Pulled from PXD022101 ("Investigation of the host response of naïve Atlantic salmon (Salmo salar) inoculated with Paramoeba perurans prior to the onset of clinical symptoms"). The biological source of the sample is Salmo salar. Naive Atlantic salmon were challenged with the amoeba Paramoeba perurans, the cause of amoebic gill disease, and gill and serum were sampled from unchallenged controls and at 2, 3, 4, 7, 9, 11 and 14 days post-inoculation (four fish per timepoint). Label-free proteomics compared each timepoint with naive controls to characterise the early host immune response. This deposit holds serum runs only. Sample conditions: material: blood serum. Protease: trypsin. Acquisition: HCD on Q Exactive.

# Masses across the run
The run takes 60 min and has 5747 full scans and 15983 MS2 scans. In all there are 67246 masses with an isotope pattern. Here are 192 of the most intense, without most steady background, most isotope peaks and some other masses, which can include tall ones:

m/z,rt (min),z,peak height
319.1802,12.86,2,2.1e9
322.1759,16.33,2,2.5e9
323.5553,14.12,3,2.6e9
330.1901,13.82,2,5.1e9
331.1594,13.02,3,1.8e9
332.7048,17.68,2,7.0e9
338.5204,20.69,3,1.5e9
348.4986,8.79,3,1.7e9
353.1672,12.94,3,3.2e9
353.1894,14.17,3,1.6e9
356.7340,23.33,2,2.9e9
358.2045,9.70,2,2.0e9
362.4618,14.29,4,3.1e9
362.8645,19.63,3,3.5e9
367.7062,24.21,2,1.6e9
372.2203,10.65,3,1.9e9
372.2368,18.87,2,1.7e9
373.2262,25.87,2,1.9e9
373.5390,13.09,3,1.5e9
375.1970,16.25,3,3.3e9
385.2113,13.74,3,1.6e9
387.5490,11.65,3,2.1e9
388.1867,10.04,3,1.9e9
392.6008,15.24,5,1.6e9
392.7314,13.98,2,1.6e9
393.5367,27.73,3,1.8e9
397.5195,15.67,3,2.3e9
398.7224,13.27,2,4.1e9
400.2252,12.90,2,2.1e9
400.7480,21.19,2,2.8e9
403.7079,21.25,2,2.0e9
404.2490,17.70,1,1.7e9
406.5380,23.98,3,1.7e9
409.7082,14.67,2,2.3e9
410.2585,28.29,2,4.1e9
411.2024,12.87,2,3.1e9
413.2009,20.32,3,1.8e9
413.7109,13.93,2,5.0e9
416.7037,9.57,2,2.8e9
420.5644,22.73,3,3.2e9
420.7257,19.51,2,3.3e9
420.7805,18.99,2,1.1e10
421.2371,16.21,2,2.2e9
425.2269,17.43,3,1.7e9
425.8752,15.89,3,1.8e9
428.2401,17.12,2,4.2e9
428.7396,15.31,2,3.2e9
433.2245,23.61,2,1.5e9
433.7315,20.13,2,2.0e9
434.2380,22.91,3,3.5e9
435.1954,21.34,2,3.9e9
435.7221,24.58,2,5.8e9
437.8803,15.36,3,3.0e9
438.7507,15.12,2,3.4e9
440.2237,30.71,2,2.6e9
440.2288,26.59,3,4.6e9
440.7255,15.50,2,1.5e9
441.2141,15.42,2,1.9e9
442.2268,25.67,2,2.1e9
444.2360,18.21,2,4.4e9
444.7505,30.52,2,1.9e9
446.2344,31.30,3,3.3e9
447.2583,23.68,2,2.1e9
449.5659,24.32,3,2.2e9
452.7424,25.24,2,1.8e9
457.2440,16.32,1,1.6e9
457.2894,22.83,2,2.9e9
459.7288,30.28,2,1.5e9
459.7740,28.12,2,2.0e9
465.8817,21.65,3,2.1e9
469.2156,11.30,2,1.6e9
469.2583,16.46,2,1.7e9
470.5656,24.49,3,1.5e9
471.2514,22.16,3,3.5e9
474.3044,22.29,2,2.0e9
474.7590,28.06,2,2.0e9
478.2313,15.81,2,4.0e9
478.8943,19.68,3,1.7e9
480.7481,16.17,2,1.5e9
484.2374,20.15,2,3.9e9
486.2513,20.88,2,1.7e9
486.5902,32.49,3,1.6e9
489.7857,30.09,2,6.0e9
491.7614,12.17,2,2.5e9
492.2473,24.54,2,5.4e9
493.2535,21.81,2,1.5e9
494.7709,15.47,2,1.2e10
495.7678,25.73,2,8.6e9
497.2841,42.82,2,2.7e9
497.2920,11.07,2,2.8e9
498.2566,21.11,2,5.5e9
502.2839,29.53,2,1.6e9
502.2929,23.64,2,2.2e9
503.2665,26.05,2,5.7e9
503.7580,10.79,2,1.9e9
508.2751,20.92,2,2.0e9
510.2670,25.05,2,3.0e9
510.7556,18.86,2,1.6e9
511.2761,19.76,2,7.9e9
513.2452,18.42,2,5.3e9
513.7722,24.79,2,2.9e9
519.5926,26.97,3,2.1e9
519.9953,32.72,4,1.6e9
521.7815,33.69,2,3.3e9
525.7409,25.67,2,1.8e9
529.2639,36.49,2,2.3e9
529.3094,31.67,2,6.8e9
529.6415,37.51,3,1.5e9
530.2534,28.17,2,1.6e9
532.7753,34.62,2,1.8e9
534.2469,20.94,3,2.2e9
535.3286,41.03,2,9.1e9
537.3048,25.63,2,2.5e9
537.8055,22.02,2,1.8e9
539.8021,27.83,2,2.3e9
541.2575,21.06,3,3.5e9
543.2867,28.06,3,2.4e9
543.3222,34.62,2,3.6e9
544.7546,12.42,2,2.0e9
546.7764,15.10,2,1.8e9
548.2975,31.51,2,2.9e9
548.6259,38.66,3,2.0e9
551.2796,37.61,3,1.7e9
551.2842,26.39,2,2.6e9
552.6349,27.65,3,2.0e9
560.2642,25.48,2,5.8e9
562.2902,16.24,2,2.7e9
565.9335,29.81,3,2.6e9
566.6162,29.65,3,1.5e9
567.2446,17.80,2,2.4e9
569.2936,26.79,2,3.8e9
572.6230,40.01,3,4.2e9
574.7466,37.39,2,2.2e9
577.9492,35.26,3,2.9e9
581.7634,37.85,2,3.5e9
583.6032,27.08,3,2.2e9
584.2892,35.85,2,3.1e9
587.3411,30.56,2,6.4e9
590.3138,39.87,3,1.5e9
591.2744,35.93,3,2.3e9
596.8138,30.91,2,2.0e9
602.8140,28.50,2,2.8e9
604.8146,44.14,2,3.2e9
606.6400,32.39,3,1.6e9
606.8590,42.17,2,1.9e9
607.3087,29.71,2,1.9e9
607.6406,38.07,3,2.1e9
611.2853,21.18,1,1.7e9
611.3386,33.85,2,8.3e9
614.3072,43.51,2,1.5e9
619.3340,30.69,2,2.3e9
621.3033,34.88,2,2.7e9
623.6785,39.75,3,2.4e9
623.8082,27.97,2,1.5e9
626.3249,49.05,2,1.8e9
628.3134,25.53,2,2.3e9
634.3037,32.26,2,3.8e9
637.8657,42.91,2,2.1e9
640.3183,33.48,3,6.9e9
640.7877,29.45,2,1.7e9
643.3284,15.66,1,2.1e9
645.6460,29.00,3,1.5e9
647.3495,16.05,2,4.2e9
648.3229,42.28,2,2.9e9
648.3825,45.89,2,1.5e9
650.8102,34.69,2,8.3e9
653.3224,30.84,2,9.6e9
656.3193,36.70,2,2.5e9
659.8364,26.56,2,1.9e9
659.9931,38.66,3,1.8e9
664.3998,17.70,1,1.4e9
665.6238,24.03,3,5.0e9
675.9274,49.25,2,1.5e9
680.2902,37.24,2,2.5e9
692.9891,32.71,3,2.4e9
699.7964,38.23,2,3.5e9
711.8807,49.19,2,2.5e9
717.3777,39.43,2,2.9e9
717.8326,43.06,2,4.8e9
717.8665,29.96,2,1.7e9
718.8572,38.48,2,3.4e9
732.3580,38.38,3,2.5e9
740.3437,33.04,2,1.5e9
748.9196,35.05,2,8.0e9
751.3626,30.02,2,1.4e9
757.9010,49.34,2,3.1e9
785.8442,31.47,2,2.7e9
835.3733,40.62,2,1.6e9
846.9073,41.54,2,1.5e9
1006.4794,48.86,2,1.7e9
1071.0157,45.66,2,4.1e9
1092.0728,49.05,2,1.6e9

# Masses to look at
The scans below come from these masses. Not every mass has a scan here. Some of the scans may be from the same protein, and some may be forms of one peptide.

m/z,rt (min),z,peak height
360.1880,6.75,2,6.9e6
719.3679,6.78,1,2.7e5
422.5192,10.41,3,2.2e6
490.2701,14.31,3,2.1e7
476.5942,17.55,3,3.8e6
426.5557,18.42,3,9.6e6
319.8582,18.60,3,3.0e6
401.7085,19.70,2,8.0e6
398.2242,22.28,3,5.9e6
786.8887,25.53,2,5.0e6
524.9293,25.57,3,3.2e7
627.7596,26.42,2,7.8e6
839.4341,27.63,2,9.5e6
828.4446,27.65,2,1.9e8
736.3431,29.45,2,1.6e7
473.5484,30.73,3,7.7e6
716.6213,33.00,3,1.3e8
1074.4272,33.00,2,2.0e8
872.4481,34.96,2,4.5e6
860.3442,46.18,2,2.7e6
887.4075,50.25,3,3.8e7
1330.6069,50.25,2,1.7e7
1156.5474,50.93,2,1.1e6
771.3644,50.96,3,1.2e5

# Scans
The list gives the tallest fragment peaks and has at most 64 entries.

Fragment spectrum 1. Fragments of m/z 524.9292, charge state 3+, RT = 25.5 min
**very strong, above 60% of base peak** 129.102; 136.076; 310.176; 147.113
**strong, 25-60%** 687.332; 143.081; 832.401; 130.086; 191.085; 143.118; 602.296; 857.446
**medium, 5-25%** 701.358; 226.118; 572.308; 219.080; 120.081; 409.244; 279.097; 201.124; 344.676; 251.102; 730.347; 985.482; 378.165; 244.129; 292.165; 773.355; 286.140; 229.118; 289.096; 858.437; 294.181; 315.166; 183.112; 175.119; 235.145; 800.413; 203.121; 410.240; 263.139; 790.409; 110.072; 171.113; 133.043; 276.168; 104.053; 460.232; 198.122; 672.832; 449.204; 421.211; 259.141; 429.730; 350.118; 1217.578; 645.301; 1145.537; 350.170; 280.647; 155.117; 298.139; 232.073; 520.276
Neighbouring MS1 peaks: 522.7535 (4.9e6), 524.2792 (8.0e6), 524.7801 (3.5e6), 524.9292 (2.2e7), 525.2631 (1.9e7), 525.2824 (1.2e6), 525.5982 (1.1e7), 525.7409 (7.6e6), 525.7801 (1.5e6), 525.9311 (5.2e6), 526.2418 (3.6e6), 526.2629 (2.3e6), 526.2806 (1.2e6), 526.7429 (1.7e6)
Assignment: IDKAC(cam)GAGLDYVYK [0.99]
Annotation: y1 (147.113), y2 (310.176), y3 (409.244), y4 (572.308), y5 (687.332), y6 (800.413), y7 (857.446), y10 (1145.537), y12²⁺ (672.832), y13²⁺ (730.347), b2 (229.118), b6 (645.301), b8 (773.355), y1-H2O (129.102), y1-NH3 (130.086), y2-H2O (292.165), b4-H2O (410.240), a2 (201.124), internal-GL-CO (143.118), internal-GL (171.113), internal-AC(cam) (232.073), internal-YV-CO (235.145), internal-DK (244.129), internal-DY-CO (251.102), internal-YV (263.139), internal-DY (279.097), internal-GLD (286.140), internal-AC(cam)G (289.096), internal-DKA (315.166), internal-DYV (378.165), internal-GLDY (449.204), immonium C(cam) (133.043), immonium Y (136.076)
Probable second peptide in the scan: SMMVYYTR (2+, m/z 525.74): y1 (175.119), b2 (219.080), y2 (276.168), b3 (350.118), y4 (602.296), y5 (701.358), y6 (832.401)

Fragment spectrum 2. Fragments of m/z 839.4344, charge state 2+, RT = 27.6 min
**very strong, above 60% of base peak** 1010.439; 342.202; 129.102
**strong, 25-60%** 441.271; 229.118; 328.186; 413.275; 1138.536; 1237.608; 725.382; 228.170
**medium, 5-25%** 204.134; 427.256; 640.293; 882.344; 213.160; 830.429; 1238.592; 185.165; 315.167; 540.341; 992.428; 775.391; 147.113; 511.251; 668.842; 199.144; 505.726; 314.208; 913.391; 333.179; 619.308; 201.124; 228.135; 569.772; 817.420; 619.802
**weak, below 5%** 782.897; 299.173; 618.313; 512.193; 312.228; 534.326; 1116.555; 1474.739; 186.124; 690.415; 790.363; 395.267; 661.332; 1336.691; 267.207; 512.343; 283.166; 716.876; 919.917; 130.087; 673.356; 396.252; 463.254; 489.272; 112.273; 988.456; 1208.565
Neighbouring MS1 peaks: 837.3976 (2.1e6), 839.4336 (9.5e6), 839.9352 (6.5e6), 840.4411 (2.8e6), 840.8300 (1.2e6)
Assignment: unknown

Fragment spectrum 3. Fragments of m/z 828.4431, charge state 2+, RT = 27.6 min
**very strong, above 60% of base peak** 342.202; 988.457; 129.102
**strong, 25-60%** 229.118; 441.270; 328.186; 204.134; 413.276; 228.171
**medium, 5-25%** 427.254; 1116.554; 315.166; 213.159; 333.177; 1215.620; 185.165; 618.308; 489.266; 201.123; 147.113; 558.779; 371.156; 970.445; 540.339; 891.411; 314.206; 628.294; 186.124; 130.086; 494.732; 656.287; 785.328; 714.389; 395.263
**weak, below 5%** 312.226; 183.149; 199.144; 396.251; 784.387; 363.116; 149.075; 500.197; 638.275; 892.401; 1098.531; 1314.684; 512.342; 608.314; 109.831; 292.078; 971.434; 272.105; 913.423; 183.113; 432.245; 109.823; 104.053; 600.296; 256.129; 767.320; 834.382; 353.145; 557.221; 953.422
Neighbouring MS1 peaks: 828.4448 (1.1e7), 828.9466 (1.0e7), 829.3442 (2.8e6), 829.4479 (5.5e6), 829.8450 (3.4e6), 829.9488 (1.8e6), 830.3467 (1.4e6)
Assignment: IDLVVKPGTDEGVEGK [0.99]
Annotation: y1 (147.113), y2 (204.134), y3 (333.177), y4 (432.245), y5 (489.266), y6 (618.308), y8 (834.382), y9 (891.411), y10 (988.457), y10²⁺ (494.732), y11 (1116.554), y11²⁺ (558.779), y12 (1215.620), y12²⁺ (608.314), y13 (1314.684), y14²⁺ (714.389), b2 (229.118), b3 (342.202), b4 (441.270), b5 (540.339), y1-H2O (129.102), y1-NH3 (130.086), y2-H2O (186.124), y3-H2O (315.166), y6-H2O (600.296), y10-H2O (970.445), y10-NH3 (971.434), a2 (201.123), a3 (314.206), a4 (413.276), a5 (512.342), internal-LV-CO (185.165), internal-VV (199.144), internal-LV (213.159), internal-VK (228.171), internal-PGT (256.129), internal-LVV (312.226), internal-DLV (328.186), internal-PGTD (371.156), internal-DLVV (427.254), internal-PGTDE (500.197), internal-PGTDEG (557.221)

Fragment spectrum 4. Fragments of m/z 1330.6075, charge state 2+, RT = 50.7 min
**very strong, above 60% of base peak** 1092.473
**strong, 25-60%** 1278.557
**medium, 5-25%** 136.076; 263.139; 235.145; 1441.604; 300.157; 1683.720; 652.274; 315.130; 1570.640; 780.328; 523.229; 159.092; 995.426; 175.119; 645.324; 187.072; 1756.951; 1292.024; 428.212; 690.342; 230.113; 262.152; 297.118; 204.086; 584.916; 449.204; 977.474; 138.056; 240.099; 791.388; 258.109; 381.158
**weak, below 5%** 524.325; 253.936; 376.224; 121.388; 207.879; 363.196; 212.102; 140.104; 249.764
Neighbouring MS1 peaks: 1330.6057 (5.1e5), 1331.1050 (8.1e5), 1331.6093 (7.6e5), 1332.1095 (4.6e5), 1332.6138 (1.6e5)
Assignment: YVLGEQTWIEYWPSQQEC(cam)TSR [0.99]
Annotation: y1 (175.119), y2 (262.152), y3 (363.196), y4 (523.229), y5 (652.274), y6 (780.328), y8 (995.426), y9 (1092.473), y10 (1278.557), y11 (1441.604), y12 (1570.640), y13 (1683.720), b2 (263.139), b3 (376.224), b6 (690.342), b7 (791.388), b8 (977.474), a2 (235.145), internal-GE (187.072), internal-QT-H2O (212.102), internal-QT (230.113), internal-EQ-H2O (240.099), internal-EQ (258.109), internal-GEQ-H2O (297.118), internal-LGE (300.157), internal-GEQ (315.130), internal-LGEQ (428.212), immonium Y (136.076), immonium W (159.092)

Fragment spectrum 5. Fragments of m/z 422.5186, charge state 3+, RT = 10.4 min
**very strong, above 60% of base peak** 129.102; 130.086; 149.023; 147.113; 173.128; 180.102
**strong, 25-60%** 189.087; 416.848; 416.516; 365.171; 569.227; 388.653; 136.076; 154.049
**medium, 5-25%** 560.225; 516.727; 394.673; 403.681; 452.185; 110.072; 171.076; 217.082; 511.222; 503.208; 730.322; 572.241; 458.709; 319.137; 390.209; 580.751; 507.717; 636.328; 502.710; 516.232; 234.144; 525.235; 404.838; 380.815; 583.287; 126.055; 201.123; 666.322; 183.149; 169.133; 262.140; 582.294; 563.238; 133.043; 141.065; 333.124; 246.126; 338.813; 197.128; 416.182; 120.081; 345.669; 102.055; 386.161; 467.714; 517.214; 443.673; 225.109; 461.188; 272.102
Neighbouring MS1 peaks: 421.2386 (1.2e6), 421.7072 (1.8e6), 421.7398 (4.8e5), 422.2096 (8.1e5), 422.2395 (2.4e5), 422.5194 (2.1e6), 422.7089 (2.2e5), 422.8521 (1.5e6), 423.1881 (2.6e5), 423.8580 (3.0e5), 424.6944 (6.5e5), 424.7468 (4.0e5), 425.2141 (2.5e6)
Assignment: SEDLHRVEDK and a calcium ion in place of two protons (+37.947 Da), position not fixed by the fragments [0.35]
Annotation: y1 (147.113), y2 (262.140), y8²⁺ (525.235), b2 (217.082), b6²⁺ (388.653), b8²⁺ (502.710), b9²⁺ (560.225), y1-H2O (129.102), y1-NH3 (130.086), y8-H2O²⁺ (516.232), y8-NH3²⁺ (516.727), y9-H2O²⁺ (580.751), a2 (189.087), precursor-H2O³⁺ (416.516), precursor-NH3³⁺ (416.848), immonium E (102.055), immonium H (110.072), b8²⁺ M+1 (503.208)

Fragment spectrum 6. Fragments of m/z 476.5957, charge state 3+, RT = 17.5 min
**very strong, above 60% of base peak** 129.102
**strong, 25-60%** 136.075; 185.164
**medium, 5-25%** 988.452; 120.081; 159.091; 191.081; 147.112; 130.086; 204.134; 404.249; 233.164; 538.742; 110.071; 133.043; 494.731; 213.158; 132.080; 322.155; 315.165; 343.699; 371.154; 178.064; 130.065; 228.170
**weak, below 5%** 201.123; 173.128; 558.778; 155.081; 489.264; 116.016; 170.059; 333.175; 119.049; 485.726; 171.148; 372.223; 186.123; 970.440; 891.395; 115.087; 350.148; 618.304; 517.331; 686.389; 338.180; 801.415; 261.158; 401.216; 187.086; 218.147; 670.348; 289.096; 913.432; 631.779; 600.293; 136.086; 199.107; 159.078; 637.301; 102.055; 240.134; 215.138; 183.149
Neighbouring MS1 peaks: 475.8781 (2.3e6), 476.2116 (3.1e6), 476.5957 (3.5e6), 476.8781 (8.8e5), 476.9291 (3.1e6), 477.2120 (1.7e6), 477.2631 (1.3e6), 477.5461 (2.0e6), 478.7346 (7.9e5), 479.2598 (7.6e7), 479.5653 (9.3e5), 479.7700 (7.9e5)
Compared with scan 3, this peptide measures about 228.11 Da lighter. The peaks in common include that scan's y2, y3, y5, y6, y9, y10, y10²⁺ and y11²⁺. Shifted by that mass: scan 3's b4 to 213.158 (b2 here).
Assignment: LVVKPGTDEGVEGK [0.99]
Annotation: y1 (147.112), y2 (204.134), y3 (333.175), y5 (489.264), y6 (618.304), y9 (891.395), y10 (988.452), y10²⁺ (494.731), y11²⁺ (558.778), b2 (213.158), y1-H2O (129.102), y1-NH3 (130.086), y2-H2O (186.123), y3-H2O (315.165), y6-H2O (600.293), y10-H2O (970.440), y10-H2O²⁺ (485.726), a2 (185.164), internal-PGTD (371.154), immonium E (102.055)

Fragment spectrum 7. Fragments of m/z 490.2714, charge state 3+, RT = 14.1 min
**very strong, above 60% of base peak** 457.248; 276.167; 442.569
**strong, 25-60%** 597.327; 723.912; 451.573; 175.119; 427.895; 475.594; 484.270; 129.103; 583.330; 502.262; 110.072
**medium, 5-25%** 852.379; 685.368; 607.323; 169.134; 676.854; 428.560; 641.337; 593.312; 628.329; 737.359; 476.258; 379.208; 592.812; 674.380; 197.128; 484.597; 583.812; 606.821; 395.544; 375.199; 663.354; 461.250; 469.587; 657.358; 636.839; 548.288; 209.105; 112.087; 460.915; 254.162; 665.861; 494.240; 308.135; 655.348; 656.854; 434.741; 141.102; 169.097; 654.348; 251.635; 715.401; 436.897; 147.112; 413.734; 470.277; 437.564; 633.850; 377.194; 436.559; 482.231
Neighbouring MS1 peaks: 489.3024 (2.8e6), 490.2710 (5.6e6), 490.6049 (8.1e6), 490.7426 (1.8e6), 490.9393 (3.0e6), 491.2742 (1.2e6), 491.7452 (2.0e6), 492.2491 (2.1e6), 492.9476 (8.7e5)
Assignment: unknown

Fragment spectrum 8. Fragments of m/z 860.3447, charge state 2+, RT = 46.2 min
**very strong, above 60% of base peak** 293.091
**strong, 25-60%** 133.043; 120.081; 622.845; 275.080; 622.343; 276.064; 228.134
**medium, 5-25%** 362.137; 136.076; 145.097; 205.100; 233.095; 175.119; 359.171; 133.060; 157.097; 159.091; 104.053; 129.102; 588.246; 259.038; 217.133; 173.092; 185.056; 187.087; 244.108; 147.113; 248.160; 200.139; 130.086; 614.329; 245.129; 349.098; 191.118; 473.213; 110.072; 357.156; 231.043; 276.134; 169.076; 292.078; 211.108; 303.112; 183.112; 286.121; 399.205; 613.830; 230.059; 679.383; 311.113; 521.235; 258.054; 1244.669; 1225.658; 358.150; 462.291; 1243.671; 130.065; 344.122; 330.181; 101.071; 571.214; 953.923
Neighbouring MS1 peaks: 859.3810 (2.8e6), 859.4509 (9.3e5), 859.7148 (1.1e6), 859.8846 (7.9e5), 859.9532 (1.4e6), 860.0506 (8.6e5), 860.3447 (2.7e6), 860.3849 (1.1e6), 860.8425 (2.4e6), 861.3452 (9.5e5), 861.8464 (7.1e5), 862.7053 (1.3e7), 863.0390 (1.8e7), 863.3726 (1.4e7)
Assignment: not identified

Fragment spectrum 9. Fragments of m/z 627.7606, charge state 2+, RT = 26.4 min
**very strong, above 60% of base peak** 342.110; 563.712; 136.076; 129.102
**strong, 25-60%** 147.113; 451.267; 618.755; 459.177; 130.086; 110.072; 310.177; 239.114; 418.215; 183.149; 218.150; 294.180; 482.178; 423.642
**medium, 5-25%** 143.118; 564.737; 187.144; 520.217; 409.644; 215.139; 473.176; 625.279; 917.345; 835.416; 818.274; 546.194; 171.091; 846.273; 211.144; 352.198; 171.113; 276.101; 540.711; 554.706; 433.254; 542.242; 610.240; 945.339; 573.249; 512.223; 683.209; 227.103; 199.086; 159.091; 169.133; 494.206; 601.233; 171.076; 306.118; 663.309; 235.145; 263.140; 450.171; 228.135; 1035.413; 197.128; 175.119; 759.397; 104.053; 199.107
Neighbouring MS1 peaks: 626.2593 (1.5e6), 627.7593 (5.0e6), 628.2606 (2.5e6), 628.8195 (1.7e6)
Assignment: AC(cam)GAGLDYVYK with a calcium ion in place of two protons (+37.947 Da) (unlocalised) [0.35]
Annotation: y1 (147.113), y2 (310.177), y9²⁺ (512.223), b7 (683.209), b8 (846.273), b9 (945.339), y1-H2O (129.102), y1-NH3 (130.086), a8 (818.274), a9 (917.345), precursor-H2O²⁺ (618.755), immonium Y (136.076)

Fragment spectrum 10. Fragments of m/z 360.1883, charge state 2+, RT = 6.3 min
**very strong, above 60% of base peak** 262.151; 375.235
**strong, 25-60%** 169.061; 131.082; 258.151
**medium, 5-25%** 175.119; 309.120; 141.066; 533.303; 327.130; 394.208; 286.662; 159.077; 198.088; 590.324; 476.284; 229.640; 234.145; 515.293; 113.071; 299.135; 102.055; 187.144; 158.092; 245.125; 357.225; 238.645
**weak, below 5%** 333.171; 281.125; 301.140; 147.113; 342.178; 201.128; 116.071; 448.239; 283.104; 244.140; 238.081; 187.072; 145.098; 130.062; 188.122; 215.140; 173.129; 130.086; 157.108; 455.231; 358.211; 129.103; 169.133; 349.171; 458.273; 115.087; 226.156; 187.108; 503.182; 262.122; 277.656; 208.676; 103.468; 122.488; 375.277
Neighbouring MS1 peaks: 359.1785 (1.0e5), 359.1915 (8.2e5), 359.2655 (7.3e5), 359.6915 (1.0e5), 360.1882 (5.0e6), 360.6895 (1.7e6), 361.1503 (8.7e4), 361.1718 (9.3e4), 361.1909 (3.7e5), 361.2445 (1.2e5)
Assignment: EGGTLSR [0.99]
Annotation: y1 (175.119), y2 (262.151), y3 (375.235), y4 (476.284), y4²⁺ (238.645), y5 (533.303), y6 (590.324), b2 (187.072), y1-H2O (157.108), y1-NH3 (158.092), y2-H2O (244.140), y2-NH3 (245.125), y3-H2O (357.225), y3-NH3 (358.211), y4-H2O (458.273), y4-H2O²⁺ (229.640), y5-H2O (515.293), y5-H2O²⁺ (258.151), y6-H2O²⁺ (286.662), b2-H2O (169.061), b4-H2O (327.130), a1 (102.055), a2 (159.077), internal-TL-CO (187.144), internal-TL (215.140)

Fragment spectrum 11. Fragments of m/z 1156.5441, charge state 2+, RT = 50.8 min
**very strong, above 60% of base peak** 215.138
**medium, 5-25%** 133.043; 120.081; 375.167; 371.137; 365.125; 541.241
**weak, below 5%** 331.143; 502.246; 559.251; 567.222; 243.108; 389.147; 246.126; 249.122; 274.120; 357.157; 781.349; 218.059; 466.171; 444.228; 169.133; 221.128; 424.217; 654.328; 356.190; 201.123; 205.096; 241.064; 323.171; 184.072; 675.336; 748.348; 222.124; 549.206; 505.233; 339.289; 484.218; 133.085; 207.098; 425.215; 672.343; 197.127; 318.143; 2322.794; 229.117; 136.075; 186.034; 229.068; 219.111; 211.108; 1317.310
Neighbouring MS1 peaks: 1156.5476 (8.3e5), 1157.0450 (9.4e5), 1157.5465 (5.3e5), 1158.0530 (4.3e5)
Assignment: EVC(cam)LGIDEFINQITTFGC(cam)PV [0.90]
Annotation: y2 (215.138), y3 (375.167), y7 (781.349), b2 (229.117), b3 (389.147), b5 (559.251), y2-H2O (197.127), y3-H2O (357.157), b2-H2O (211.108), b3-H2O (371.137), b4-H2O (484.218), b5-H2O (541.241), b6-H2O (654.328), a2 (201.123), internal-FG (205.096), internal-GC(cam) (218.059), internal-TF-CO (221.128), internal-NQ (243.108), internal-C(cam)L-CO (246.126), internal-TF (249.122), internal-C(cam)L (274.120), internal-C(cam)LG (331.143), internal-INQ (356.190), internal-FGC(cam) (365.125), internal-C(cam)LGI (444.228), internal-TFGC(cam) (466.171), immonium F (120.081), immonium C(cam) (133.043)

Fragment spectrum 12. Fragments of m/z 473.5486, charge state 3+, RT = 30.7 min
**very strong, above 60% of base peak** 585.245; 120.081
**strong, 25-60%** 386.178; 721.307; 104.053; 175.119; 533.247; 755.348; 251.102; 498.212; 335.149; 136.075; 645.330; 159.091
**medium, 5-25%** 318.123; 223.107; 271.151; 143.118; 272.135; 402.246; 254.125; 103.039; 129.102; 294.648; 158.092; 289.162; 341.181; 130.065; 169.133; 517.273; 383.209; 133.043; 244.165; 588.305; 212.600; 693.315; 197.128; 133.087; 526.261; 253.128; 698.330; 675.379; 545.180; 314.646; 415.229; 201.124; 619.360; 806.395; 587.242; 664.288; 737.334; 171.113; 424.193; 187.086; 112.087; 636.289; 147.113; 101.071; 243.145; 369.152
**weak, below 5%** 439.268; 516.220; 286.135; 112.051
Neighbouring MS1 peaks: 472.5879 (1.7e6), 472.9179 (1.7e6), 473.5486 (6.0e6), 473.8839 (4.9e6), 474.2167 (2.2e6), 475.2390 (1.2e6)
Assignment: NRDFMGLSYC(cam)R [0.99]
Annotation: y1 (175.119), y2 (335.149), y3 (498.212), y4 (585.245), y5 (698.330), y6 (755.348), b2 (271.151), b3 (386.178), b4 (533.247), b5 (664.288), b6 (721.307), y1-NH3 (158.092), y2-NH3 (318.123), y6-H2O (737.334), b2-NH3 (254.125), b3-NH3 (369.152), b4-NH3 (516.220), a5 (636.289), a6 (693.315), internal-GL-CO (143.118), internal-GL (171.113), internal-LS (201.124), internal-SY-CO (223.107), internal-SY (251.102), internal-RD (272.135), immonium M (104.053), immonium R-NH3 (112.087), immonium F (120.081), immonium C(cam) (133.043), immonium Y (136.075)

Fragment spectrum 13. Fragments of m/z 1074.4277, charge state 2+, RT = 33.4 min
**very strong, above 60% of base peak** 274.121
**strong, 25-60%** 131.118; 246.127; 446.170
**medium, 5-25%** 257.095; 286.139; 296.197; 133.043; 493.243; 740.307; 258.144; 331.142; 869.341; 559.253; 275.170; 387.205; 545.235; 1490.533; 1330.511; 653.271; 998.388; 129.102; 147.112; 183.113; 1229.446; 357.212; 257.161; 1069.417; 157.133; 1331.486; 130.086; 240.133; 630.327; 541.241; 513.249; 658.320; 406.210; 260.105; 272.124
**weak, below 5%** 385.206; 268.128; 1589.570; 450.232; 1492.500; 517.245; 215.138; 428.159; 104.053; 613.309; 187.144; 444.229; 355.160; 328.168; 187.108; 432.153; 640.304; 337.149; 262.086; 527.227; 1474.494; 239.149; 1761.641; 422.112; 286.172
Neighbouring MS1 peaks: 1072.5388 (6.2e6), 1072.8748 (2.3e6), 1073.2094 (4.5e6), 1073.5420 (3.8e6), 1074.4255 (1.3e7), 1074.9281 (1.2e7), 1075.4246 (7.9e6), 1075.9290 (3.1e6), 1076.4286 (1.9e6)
Assignment: LC(cam)LGDVC(cam)TC(cam)AEESC(cam)SMQK [0.99]
Annotation: y1 (147.112), y2 (275.170), y3 (406.210), y4 (493.243), y5 (653.271), y6 (740.307), y7 (869.341), y8 (998.388), y9 (1069.417), y10 (1229.446), y11 (1330.511), y12 (1490.533), y15 (1761.641), b2 (274.121), b3 (387.205), b4 (444.229), b5 (559.253), b6 (658.320), y1-H2O (129.102), y1-NH3 (130.086), y2-H2O (257.161), y2-NH3 (258.144), b5-H2O (541.241), b6-H2O (640.304), a2 (246.127), a6 (630.327), internal-VC(cam) (260.105), internal-C(cam)T (262.086), internal-GDV (272.124), internal-LGD (286.139), internal-C(cam)LG (331.142), internal-LGDV (385.206), internal-C(cam)TC(cam) (422.112), internal-GDVC(cam) (432.153), internal-C(cam)LGD (446.170), immonium M (104.053), immonium C(cam) (133.043)

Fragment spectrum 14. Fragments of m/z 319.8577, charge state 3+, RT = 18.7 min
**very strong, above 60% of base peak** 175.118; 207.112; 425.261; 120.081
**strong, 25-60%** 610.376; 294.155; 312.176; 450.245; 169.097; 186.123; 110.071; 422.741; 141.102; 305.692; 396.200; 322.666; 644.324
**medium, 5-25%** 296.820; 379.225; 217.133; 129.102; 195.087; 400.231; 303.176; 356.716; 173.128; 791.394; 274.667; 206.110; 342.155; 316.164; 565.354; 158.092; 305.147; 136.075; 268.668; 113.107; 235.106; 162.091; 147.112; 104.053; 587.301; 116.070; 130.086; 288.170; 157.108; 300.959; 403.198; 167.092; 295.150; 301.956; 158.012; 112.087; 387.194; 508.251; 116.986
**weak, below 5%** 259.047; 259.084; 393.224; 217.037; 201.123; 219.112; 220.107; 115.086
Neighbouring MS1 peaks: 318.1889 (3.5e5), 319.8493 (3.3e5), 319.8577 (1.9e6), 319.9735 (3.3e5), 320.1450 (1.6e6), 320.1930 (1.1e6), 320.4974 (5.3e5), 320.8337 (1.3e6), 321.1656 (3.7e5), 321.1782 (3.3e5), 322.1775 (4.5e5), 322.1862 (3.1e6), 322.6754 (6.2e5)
Assignment: ISFK(cam)IHR [0.90]
Annotation: y1 (175.118), y2 (312.176), y3 (425.261), y4 (610.376), y4²⁺ (305.692), y5²⁺ (379.225), y6²⁺ (422.741), b2 (201.123), y1-H2O (157.108), y1-NH3 (158.092), y2-NH3 (295.150), a2 (173.128), internal-SF-CO (207.112), internal-SF (235.106), immonium H (110.071), immonium R-NH3 (112.087), immonium F (120.081)

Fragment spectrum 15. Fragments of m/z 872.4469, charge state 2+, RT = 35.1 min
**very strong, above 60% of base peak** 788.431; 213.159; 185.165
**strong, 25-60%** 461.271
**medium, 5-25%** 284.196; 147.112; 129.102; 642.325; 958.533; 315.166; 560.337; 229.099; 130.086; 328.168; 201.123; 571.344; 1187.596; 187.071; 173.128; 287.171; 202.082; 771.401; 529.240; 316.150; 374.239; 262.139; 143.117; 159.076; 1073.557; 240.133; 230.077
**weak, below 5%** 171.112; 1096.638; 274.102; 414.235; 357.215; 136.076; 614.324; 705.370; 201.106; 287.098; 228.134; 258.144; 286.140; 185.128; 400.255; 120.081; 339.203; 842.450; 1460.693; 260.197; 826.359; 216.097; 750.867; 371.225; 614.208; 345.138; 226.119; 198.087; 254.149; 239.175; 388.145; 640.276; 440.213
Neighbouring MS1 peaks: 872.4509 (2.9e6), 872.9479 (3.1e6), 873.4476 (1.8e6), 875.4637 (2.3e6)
Assignment: VLASGENDGIPMVSNIK [0.99]
Annotation: y1 (147.112), y2 (260.197), y3 (374.239), y4 (461.271), y5 (560.337), y7 (788.431), y9 (958.533), y10 (1073.557), y11 (1187.596), y14 (1460.693), b2 (213.159), b3 (284.196), b4 (371.225), y1-H2O (129.102), y1-NH3 (130.086), y3-NH3 (357.215), y7-NH3 (771.401), b9-NH3 (826.359), a2 (185.165), internal-GI-CO (143.117), internal-AS (159.076), internal-GI (171.112), internal-LA (185.128), internal-GE (187.071), internal-ASG-H2O (198.087), internal-PM-CO (201.106), internal-SN (202.082), internal-ASG (216.097), internal-NI (228.134), internal-PM (229.099), internal-ND (230.077), internal-SGE (274.102), internal-DGI (286.140), internal-NDG (287.098), internal-SNI (315.166), internal-PMV (328.168), internal-ASGE (345.138), internal-SGEN (388.145), internal-VSNI (414.235), internal-PMVSN (529.240), internal-PMVSNI (642.325)

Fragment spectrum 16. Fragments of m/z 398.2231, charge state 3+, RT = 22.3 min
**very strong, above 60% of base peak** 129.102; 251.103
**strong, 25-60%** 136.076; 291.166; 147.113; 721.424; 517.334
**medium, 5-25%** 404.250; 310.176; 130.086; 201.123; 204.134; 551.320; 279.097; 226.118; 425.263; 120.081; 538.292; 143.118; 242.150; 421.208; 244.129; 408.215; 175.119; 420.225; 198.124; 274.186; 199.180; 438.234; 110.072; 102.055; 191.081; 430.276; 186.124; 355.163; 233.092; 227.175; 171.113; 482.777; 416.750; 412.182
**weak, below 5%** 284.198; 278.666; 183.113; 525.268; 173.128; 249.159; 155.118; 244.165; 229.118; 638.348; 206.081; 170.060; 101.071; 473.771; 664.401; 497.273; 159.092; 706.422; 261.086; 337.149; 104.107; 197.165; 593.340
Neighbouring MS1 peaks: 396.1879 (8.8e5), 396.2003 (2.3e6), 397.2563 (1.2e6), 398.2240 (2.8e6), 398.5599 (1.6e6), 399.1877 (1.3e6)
Assignment: VEDKGLLQYK [0.99]
Annotation: y1 (147.113), y2 (310.176), y3 (438.234), y4 (551.320), y5 (664.401), y6 (721.424), y7²⁺ (425.263), y8²⁺ (482.777), b2 (229.118), y1-H2O (129.102), y1-NH3 (130.086), y3-H2O (420.225), y3-NH3 (421.208), y7-NH3²⁺ (416.750), y8-H2O²⁺ (473.771), y9-H2O²⁺ (538.292), a2 (201.123), internal-GLL (284.198), immonium Q (101.071), immonium E (102.055), immonium Y (136.076)

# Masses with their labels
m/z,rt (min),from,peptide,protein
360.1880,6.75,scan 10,EGGTLSR,Complement C3 (A0A1S3QRL5)
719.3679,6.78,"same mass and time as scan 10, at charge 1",EGGTLSR,Complement C3 (A0A1S3QRL5)
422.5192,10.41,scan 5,"SEDLHRVEDK, carrying a calcium ion in place of two protons (+37.947 Da) at an undetermined site (only a guess)","Complement C3 (A0A1S3QRL5), if the peptide is right"
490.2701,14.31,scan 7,unknown,-
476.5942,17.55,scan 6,LVVKPGTDEGVEGK,Complement C3 (A0A1S3QRL5)
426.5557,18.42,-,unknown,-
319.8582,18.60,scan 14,ISFK(cam)IHR,Complement C3 (A0A1S3QRL5)
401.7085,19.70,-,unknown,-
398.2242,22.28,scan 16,VEDKGLLQYK,Complement C3 (A0A1S3QRL5)
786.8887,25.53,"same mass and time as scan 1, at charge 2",IDKAC(cam)GAGLDYVYK,Complement C3 (A0A1S3QRL5)
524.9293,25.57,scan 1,IDKAC(cam)GAGLDYVYK,Complement C3 (A0A1S3QRL5)
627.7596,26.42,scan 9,AC(cam)GAGLDYVYK with a calcium ion in place of two protons (+37.947 Da); the site is not settled (only a guess),"Complement C3 (A0A1S3QRL5), if the peptide is right"
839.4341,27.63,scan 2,unknown,-
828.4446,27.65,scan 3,IDLVVKPGTDEGVEGK,Complement C3 (A0A1S3QRL5)
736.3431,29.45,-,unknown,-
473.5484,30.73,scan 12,NRDFMGLSYC(cam)R,Complement C3 (A0A1S3QRL5)
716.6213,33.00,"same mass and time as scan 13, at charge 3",LC(cam)LGDVC(cam)TC(cam)AEESC(cam)SMQK,Complement C3 (A0A1S3QRL5)
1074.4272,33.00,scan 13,LC(cam)LGDVC(cam)TC(cam)AEESC(cam)SMQK,Complement C3 (A0A1S3QRL5)
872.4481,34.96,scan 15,VLASGENDGIPMVSNIK,lcat
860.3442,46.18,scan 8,unknown,-
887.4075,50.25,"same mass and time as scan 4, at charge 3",YVLGEQTWIEYWPSQQEC(cam)TSR,Complement C3 (A0A1S3QRL5)
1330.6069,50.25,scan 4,YVLGEQTWIEYWPSQQEC(cam)TSR,Complement C3 (A0A1S3QRL5)
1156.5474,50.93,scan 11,EVC(cam)LGIDEFINQITTFGC(cam)PV,Complement C3 (A0A1S3QRL5)
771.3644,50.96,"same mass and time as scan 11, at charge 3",EVC(cam)LGIDEFINQITTFGC(cam)PV,Complement C3 (A0A1S3QRL5)

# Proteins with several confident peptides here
- Scans 1, 3, 4, 6, 10, 11, 12, 13, 14 and 16: 10 peptides of Complement C3 (LOC106595495, A0A1S3QRL5). These scans cover residues 1459-1465, 1497-1521, 1530-1543, 1562-1588, 1611-1641 and 1645-1664 of its 1664 residues. Scans 5 and 9 may belong here too.